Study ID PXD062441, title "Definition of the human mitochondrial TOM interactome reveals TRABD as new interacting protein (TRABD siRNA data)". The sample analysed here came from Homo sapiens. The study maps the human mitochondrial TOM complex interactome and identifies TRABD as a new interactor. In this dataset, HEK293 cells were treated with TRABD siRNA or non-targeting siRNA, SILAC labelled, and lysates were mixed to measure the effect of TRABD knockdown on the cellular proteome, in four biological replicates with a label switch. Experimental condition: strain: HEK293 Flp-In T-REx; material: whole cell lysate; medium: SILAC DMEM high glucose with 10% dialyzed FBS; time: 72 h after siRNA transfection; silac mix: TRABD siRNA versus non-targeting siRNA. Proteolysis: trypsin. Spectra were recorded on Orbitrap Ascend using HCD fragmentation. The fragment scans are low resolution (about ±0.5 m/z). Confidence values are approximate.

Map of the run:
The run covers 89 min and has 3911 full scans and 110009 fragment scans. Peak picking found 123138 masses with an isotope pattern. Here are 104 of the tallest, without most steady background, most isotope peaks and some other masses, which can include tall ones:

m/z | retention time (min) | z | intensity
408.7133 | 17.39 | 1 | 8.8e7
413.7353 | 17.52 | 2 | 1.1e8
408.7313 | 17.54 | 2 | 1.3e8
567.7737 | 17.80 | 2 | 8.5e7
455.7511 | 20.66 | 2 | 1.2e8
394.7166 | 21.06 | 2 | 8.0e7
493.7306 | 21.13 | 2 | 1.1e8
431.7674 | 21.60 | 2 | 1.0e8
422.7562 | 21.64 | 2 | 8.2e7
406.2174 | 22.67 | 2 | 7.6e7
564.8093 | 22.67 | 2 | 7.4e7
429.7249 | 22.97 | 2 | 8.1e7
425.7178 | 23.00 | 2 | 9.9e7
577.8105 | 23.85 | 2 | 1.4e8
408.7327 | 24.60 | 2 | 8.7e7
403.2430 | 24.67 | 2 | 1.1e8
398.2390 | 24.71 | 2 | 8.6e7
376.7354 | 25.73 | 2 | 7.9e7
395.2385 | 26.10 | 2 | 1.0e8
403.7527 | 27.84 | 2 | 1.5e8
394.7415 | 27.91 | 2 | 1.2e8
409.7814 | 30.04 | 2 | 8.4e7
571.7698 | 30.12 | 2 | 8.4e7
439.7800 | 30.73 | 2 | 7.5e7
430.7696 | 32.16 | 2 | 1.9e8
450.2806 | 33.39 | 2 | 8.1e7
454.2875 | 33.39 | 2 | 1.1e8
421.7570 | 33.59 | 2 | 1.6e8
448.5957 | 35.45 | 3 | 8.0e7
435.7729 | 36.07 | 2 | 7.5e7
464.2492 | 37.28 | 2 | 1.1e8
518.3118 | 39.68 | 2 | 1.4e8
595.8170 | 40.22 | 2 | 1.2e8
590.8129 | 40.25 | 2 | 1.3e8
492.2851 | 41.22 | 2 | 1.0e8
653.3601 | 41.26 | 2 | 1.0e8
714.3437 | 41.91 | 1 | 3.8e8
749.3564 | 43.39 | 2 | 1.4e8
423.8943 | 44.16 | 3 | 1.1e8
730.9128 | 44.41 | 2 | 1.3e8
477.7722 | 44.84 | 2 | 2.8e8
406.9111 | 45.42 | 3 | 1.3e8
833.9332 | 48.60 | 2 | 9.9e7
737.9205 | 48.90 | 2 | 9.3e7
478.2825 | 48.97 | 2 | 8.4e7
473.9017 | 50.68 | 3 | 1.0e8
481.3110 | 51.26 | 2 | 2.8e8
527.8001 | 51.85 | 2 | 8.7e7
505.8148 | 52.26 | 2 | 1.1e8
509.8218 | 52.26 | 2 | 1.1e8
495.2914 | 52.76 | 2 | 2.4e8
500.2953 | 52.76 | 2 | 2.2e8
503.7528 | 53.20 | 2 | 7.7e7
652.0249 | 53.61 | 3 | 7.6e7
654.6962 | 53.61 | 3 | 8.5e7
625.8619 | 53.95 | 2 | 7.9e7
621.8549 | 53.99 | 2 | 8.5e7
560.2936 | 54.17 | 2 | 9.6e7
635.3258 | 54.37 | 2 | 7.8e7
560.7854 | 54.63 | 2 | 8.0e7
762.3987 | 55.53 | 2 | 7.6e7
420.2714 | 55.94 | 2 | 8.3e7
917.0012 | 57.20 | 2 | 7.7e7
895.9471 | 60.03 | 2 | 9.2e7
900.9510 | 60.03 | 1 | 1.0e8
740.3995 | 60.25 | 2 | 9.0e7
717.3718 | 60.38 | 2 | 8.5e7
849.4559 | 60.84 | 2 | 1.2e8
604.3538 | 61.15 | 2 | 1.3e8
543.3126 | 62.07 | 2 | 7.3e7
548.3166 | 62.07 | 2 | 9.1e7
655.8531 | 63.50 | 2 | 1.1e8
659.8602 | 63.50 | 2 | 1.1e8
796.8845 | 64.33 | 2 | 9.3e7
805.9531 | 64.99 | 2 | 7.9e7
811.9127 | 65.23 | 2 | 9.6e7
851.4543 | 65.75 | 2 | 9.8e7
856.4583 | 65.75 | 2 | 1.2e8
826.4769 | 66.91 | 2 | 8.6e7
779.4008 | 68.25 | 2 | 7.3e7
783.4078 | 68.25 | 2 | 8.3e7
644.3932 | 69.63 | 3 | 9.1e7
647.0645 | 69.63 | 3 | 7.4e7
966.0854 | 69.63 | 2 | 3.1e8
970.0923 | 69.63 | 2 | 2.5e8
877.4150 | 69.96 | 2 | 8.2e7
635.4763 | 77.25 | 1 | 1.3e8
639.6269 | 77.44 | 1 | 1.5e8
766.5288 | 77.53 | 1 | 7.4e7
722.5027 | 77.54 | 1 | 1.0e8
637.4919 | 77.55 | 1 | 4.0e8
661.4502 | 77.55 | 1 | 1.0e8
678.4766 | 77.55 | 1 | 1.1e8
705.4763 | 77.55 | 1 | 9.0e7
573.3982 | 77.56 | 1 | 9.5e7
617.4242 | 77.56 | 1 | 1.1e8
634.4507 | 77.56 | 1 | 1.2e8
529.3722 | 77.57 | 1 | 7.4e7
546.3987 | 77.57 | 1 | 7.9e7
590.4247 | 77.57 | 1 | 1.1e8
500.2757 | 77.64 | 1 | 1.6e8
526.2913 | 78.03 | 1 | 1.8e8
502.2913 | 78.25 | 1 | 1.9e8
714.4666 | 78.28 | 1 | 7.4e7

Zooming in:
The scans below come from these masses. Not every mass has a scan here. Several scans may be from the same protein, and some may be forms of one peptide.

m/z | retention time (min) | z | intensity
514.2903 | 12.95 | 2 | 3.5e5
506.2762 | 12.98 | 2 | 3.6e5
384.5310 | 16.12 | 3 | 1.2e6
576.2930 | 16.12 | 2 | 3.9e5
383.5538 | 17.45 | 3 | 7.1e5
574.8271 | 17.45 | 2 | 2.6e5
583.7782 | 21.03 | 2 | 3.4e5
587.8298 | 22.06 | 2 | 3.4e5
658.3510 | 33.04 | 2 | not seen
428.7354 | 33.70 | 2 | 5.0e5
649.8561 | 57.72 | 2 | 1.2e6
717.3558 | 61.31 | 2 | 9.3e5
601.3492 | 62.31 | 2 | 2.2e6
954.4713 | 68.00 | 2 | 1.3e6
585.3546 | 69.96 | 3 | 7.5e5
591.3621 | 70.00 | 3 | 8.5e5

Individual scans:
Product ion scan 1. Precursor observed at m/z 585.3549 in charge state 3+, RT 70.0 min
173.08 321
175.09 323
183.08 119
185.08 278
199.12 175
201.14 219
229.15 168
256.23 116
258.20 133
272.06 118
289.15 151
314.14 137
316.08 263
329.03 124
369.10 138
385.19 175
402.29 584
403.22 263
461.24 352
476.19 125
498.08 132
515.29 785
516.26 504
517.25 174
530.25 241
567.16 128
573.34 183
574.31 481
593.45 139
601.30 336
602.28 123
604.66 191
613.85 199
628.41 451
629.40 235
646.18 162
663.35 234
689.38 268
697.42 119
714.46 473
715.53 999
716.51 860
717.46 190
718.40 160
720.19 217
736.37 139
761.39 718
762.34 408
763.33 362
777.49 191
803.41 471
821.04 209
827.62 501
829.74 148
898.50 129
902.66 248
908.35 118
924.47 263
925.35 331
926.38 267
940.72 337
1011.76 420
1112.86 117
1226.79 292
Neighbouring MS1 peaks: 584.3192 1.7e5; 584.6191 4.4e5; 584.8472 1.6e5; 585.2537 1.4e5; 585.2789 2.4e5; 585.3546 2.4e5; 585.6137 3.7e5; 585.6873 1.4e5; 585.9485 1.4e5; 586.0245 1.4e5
Candidates, best first:
1. LSDLVNTAILIALNKR (prob. 0.99)
Peak labels: 173.08 a2, 175.09 y1, 183.08 b2-H2O, 201.14 b2, 316.08 b3, 530.25 y4, 601.30 y5, 602.28 y5 13C, 613.85 y11++, 663.35 y12++, 697.42 y6-NH3, 714.46 y6, 720.19 y13++, 777.49 y14++, 821.04 y15++, 827.62 y7, 940.72 y8, 1011.76 y9, 1112.86 y10, 1226.79 y11

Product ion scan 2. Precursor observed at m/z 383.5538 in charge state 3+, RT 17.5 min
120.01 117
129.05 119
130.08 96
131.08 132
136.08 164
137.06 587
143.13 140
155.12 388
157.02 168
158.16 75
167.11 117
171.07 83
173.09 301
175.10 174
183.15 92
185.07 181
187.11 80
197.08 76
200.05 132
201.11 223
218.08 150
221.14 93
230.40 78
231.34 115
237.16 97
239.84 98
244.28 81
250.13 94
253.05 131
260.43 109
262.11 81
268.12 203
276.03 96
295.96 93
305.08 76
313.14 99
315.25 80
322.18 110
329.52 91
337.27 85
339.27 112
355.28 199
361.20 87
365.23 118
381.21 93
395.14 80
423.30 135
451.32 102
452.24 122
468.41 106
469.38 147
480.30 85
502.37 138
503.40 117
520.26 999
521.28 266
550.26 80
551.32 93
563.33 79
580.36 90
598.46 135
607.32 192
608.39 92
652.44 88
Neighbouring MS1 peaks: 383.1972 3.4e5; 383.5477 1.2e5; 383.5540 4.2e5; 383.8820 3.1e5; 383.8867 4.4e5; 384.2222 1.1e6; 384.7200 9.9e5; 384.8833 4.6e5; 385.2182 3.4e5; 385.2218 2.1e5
Candidates, best first:
1. LK[Label:13C(6)15N(2)]ETAENSLK[Label:13C(6)15N(2)] (prob. 0.99)
Peak labels: 137.06 y1-H2O, 155.12 y1, 250.13 b2 or y2-H2O, 268.12 y2, 355.28 y3, 469.38 y4, 480.30 b4, 551.32 b5, 598.46 y5

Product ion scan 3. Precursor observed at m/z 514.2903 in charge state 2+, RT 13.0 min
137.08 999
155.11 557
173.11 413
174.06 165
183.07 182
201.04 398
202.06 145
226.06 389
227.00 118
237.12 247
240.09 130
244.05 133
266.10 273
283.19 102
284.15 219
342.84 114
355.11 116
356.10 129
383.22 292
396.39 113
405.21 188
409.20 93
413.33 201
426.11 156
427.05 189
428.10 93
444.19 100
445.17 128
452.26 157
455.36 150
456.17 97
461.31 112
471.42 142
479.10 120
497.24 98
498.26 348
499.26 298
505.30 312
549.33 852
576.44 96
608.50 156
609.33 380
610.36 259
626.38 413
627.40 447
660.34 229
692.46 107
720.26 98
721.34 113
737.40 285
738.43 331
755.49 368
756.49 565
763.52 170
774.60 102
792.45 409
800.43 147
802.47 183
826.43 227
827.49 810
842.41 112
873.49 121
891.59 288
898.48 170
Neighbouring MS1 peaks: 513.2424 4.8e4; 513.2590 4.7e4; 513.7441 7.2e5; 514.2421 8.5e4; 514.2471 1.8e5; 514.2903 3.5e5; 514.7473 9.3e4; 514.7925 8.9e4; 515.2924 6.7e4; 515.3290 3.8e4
Candidates, best first:
1. K[Label:13C(6)15N(2)]VDQPPEAK[Label:13C(6)15N(2)] (prob. 0.99)
Peak labels: 137.08 y1-H2O, 155.11 y1, 226.06 y2, 355.11 y3, 452.26 y4, 461.31 b4-H2O, 505.30 precursor-H2O++, 549.33 y5, 576.44 b5, 660.34 y6-NH3, 792.45 y7, 802.47 b7, 873.49 b8, 891.59 y8

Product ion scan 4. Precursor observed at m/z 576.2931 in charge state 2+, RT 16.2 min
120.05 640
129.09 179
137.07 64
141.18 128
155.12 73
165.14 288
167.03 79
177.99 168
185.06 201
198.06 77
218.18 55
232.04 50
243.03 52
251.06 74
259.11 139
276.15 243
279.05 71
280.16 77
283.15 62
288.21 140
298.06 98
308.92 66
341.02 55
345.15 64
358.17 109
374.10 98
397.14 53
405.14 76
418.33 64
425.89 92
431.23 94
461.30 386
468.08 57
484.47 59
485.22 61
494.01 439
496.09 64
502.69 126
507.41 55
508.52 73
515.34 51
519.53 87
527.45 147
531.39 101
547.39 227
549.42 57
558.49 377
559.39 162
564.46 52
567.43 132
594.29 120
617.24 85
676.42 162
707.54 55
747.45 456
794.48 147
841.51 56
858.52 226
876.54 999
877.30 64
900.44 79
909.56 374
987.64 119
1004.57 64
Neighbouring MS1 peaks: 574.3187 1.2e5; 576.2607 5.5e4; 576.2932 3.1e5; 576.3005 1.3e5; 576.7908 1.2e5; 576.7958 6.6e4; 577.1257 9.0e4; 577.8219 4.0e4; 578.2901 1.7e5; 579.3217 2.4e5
Candidates, best first:
1. FQEAEER[Label:13C(6)15N(4)]PK[Label:13C(6)15N(2)] (prob. 0.99)
Peak labels: 137.07 y1-H2O, 155.12 y1, 259.11 b2-NH3, 276.15 b2, 405.14 b3, 418.33 y3, 494.01 y8-H2O++, 547.39 y4, 567.43 precursor-H2O++, 676.42 y5, 747.45 y6, 858.52 y7-H2O, 876.54 y7, 900.44 b7, 1004.57 y8

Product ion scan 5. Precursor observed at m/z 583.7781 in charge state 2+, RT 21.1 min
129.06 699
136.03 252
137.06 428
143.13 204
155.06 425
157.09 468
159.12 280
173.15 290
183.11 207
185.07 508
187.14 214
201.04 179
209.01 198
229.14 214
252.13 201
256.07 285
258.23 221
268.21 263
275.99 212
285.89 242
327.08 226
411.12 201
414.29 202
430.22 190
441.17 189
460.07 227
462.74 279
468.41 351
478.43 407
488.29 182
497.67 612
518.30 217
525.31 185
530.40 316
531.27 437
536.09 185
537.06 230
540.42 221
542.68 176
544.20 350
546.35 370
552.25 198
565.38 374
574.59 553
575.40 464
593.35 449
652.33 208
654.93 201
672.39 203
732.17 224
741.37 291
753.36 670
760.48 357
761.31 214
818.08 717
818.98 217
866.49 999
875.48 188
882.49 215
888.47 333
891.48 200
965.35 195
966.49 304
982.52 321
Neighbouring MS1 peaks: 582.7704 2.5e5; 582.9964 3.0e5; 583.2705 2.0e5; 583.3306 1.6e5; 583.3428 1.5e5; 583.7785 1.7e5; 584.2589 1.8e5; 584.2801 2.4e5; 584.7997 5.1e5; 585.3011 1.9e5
Candidates, best first:
1. [Carbamidomethyl]-DKLC[Carbamidomethyl]GPYEK (prob. 0.85)
Peak labels: 136.03 immonium Y, 173.15 b1, 258.23 y2-H2O, 414.29 b3, 518.30 y4-H2O, 574.59 precursor-H2O++, 593.35 y5, 753.36 y6, 866.49 y7, 891.48 b7

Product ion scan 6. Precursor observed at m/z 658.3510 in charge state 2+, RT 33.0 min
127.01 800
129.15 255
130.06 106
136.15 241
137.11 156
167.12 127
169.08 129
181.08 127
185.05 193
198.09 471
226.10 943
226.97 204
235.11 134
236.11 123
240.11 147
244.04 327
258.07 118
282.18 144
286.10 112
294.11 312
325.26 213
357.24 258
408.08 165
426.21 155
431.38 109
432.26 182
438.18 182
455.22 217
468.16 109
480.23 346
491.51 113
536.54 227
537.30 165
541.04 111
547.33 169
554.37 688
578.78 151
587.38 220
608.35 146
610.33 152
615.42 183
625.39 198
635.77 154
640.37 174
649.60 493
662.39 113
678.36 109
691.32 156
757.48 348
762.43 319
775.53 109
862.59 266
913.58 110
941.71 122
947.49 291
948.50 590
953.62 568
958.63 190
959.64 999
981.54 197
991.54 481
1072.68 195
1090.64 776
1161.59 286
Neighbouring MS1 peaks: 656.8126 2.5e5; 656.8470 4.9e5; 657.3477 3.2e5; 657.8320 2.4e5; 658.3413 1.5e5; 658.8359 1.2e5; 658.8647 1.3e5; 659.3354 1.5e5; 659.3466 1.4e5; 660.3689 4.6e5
Candidates, best first:
1. QDLPSLDEK[Label:13C(6)15N(2)]PR[Label:13C(6)15N(4)] (prob. 0.99)
Peak labels: 167.12 y1-H2O, 185.05 y1, 226.10 b2-H2O, 244.04 b2, 282.18 y2, 357.24 b3, 426.21 a4, 480.23 y8++, 547.33 y4, 649.60 precursor-H2O++, 662.39 y5, 775.53 y6, 862.59 y7, 959.64 y8, 1072.68 y9

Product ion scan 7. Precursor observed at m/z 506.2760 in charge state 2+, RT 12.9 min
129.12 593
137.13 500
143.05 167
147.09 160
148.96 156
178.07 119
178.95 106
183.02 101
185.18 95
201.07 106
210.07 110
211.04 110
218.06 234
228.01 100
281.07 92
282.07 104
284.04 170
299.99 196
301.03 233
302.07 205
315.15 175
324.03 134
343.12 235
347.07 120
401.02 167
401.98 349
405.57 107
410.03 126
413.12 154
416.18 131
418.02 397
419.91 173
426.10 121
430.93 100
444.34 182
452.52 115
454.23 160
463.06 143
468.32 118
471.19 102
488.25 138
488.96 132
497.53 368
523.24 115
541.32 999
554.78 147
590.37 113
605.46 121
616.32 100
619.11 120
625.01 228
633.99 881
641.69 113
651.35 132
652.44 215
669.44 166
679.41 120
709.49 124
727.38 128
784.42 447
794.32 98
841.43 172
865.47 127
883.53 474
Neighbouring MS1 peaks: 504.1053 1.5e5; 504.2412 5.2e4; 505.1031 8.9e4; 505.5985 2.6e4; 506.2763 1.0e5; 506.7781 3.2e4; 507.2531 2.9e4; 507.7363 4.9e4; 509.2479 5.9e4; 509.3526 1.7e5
Candidates, best first:
1. KVDQPPEAK (prob. 0.99)
Peak labels: 129.12 y1-H2O, 147.09 y1, 210.07 b2-H2O, 211.04 b2-NH3, 218.06 y2, 228.01 b2, 315.15 a3, 343.12 b3, 347.07 y3, 444.34 y4, 454.23 b4-NH3, 471.19 b4, 497.53 precursor-H2O++, 541.32 y5, 669.44 y6, 784.42 y7, 794.32 b7, 865.47 b8, 883.53 y8

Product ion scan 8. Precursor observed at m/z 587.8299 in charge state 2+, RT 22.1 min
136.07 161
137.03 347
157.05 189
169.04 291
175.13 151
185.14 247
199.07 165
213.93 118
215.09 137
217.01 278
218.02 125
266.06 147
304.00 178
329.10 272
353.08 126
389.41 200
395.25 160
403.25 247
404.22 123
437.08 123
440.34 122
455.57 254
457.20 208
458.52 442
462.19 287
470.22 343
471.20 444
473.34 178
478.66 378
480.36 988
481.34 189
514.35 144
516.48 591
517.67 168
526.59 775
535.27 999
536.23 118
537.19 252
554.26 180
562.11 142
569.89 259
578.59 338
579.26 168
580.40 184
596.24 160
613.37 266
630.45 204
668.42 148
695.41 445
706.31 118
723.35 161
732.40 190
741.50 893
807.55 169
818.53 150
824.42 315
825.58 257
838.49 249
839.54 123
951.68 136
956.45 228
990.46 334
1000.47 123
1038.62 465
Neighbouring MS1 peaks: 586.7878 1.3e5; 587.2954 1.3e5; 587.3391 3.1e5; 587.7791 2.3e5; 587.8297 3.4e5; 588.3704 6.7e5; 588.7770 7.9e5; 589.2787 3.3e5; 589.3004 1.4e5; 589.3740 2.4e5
Candidates, best first:
1. K[Label:13C(6)15N(2)]SLDQDPVVR[Label:13C(6)15N(4)] (prob. 0.99)
Peak labels: 185.14 y1, 480.36 y4, 481.34 y4 13C, 578.59 precursor-H2O++, 580.40 b5, 695.41 b6, 723.35 y6, 838.49 y7, 839.54 y7 13C, 951.68 y8, 990.46 b9, 1038.62 y9

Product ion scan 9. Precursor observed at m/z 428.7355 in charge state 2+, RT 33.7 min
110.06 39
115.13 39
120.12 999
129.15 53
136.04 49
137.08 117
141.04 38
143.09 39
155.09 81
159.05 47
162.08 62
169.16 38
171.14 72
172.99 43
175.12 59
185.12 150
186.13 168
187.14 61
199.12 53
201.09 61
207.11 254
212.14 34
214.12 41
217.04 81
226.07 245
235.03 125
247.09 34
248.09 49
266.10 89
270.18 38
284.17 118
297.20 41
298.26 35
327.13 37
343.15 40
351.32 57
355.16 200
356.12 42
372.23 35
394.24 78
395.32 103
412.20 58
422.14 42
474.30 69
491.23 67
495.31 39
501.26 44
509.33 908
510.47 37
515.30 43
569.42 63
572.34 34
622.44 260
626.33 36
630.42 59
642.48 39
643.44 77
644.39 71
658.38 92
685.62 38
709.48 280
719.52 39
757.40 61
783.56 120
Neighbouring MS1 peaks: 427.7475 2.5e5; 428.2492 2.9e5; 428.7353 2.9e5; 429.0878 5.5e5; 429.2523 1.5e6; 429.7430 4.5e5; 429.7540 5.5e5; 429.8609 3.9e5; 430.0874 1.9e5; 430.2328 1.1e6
Candidates, best first:
1. FSLPQEK[Label:13C(6)15N(2)] (prob. 0.99)
Peak labels: 137.08 y1-H2O, 155.09 y1, 207.11 a2, 217.04 b2-H2O, 235.03 b2, 266.10 y2-H2O, 284.17 y2, 355.16 y6++, 394.24 y3-H2O, 395.32 y3-NH3, 412.20 y3, 491.23 y4-H2O, 509.33 y4, 510.47 y4 13C, 622.44 y5, 709.48 y6

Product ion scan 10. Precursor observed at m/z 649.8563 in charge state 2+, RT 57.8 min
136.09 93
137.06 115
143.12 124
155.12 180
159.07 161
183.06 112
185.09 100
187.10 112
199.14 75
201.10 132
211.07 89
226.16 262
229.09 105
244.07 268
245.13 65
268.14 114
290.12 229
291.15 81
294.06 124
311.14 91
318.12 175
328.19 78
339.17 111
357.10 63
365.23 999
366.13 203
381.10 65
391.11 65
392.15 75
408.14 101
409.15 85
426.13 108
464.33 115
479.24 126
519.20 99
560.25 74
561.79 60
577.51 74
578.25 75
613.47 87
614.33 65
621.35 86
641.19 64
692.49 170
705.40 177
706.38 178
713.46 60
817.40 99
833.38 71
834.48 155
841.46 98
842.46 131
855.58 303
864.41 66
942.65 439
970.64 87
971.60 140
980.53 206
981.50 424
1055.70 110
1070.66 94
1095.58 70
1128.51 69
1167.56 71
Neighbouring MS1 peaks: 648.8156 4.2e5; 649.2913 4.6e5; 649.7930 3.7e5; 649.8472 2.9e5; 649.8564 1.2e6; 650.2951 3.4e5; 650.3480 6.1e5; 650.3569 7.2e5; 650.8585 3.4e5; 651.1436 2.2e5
Candidates, best first:
1. ENLSYDLVPLK[Label:13C(6)15N(2)] (prob. 0.99)
Peak labels: 136.09 immonium Y, 137.06 y1-H2O, 155.12 y1, 226.16 b2-H2O, 244.07 b2, 268.14 y2, 339.17 b3-H2O, 357.10 b3, 365.23 y3, 366.13 y3 13C, 426.13 b4-H2O, 464.33 y4, 577.51 y5, 692.49 y6, 817.40 b7-H2O, 855.58 y7, 942.65 y8, 1055.70 y9

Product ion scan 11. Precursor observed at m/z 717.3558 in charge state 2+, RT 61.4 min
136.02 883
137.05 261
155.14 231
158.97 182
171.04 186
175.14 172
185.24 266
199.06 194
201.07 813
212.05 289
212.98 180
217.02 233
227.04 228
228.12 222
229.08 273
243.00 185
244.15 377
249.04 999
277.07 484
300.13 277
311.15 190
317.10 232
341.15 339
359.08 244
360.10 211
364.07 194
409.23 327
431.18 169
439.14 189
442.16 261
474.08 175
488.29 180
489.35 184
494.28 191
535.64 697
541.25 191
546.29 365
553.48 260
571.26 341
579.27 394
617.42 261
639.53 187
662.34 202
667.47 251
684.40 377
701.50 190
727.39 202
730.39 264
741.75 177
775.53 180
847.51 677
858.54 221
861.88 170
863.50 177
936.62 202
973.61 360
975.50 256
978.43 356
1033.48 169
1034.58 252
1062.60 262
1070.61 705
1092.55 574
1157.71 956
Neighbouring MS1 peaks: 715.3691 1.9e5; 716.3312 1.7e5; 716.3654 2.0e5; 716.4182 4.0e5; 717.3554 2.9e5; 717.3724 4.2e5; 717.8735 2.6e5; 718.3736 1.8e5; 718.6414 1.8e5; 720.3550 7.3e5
Candidates, best first:
1. DLLNMYIETEGK[Label:13C(6)15N(2)] (prob. 0.99)
Peak labels: 136.02 immonium Y, 155.14 y1, 201.07 a2, 212.05 y2, 229.08 b2, 341.15 y3, 439.14 b4-NH3, 442.16 y4, 571.26 y5, 684.40 y6, 847.51 y7, 863.50 b7, 975.50 b8-NH3, 978.43 y8, 1092.55 y9

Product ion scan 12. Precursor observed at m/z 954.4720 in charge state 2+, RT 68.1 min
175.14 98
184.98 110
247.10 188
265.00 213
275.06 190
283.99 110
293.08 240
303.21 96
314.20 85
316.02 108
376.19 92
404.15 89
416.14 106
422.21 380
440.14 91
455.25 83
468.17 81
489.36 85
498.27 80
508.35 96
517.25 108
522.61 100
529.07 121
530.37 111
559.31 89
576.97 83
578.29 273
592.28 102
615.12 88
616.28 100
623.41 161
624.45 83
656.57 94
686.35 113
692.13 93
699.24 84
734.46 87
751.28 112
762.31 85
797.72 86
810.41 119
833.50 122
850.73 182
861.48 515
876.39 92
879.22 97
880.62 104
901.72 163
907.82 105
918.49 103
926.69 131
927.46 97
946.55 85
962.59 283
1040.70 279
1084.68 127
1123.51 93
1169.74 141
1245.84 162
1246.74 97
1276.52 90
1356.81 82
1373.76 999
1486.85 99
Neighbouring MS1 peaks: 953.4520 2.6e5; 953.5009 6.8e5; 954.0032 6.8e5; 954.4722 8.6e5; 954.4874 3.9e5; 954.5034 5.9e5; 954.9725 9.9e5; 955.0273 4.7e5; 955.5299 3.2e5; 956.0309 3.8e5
Candidates, best first:
1. EYEIPSNLTPADVFFR[Label:13C(6)15N(4)] (prob. 0.99)
Peak labels: 184.98 y1, 265.00 a2, 275.06 b2-H2O, 293.08 b2, 314.20 y2-H2O, 404.15 b3-H2O, 422.21 b3, 517.25 b4-H2O, 578.29 y4, 833.50 b7, 861.48 y7, 946.55 b8, 962.59 y8, 1276.52 y11, 1356.81 y12-NH3, 1373.76 y12, 1486.85 y13

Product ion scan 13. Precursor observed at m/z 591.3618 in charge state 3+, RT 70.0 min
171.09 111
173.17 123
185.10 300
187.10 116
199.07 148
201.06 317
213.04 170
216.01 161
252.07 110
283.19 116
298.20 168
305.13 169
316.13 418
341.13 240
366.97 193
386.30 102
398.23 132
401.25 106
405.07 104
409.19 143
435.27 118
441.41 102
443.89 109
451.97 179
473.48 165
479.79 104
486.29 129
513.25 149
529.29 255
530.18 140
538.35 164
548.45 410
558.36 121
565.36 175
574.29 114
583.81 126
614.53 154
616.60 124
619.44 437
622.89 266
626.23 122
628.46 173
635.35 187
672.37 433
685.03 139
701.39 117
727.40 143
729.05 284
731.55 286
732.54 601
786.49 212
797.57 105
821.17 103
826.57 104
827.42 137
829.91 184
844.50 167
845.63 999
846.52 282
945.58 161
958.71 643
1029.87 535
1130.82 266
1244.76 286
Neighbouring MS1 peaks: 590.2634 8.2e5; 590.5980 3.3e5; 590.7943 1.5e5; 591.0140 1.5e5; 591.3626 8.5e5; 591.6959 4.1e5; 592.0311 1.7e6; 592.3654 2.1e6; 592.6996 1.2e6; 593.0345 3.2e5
Compared with scan 1, this peptide measures about 18.02 Da heavier. Recurring here: scan 1's b2 and b3. Moved by the same mass: that scan's y4 to 548.45, y5 to 619.44, y6 to 732.54, y7 to 845.63, y8 to 958.71.
Candidates, best first:
1. LSDLVNTAILIALNK[Label:13C(6)15N(2)]R[Label:13C(6)15N(4)] (prob. 0.99)
Peak labels: 173.17 a2, 185.10 y1, 201.06 b2, 298.20 b3-H2O, 316.13 b3, 366.97 y6++, 401.25 a4, 435.27 y3, 479.79 y8++, 548.45 y4, 619.44 y5, 622.89 y11++, 672.37 y12++, 729.05 y13++, 732.54 y6, 821.17 y15-H2O++, 829.91 y15++, 845.63 y7, 846.52 y7 13C, 958.71 y8, 1029.87 y9, 1130.82 y10, 1244.76 y11

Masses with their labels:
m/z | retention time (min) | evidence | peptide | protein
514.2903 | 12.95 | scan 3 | K[Label:13C(6)15N(2)]VDQPPEAK[Label:13C(6)15N(2)] | HSPH1
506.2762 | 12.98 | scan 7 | KVDQPPEAK | HSPH1
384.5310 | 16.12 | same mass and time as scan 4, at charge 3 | FQEAEER[Label:13C(6)15N(4)]PK[Label:13C(6)15N(2)] | HSPH1
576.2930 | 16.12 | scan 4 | FQEAEER[Label:13C(6)15N(4)]PK[Label:13C(6)15N(2)] | HSPH1
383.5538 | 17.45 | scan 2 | LK[Label:13C(6)15N(2)]ETAENSLK[Label:13C(6)15N(2)] | HSPH1
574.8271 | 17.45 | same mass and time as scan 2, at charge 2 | LK[Label:13C(6)15N(2)]ETAENSLK[Label:13C(6)15N(2)] | HSPH1
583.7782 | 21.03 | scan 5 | [Carbamidomethyl]-DKLC[Carbamidomethyl]GPYEK | HSPH1
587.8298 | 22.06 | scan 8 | K[Label:13C(6)15N(2)]SLDQDPVVR[Label:13C(6)15N(4)] | HSPH1
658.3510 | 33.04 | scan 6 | QDLPSLDEK[Label:13C(6)15N(2)]PR[Label:13C(6)15N(4)] | HSPH1
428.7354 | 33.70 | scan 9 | FSLPQEK[Label:13C(6)15N(2)] | NUP133
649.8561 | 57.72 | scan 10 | ENLSYDLVPLK[Label:13C(6)15N(2)] | HSPH1
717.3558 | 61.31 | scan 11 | DLLNMYIETEGK[Label:13C(6)15N(2)] | HSPH1
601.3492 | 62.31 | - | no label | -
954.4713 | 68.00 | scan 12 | EYEIPSNLTPADVFFR[Label:13C(6)15N(4)] | NUP133
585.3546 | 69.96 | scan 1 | LSDLVNTAILIALNKR | NUP133
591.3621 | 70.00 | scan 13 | LSDLVNTAILIALNK[Label:13C(6)15N(2)]R[Label:13C(6)15N(4)] | NUP133

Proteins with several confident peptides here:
- Scans 1, 9, 12 and 13: 3 peptides of Nuclear pore complex protein Nup133 (NUP133, Q8WUM0). These scans cover residues 435-441 and 660-691 of its 1156 residues.
- Scans 2, 3, 4, 5, 6, 7, 8, 10 and 11: 8 peptides of Heat shock protein 105 kDa (HSPH1, Q92598). These scans cover residues 85-95, 125-134, 186-196, 577-585, 609-620, 647-655, 706-714 and 772-781 of its 858 residues.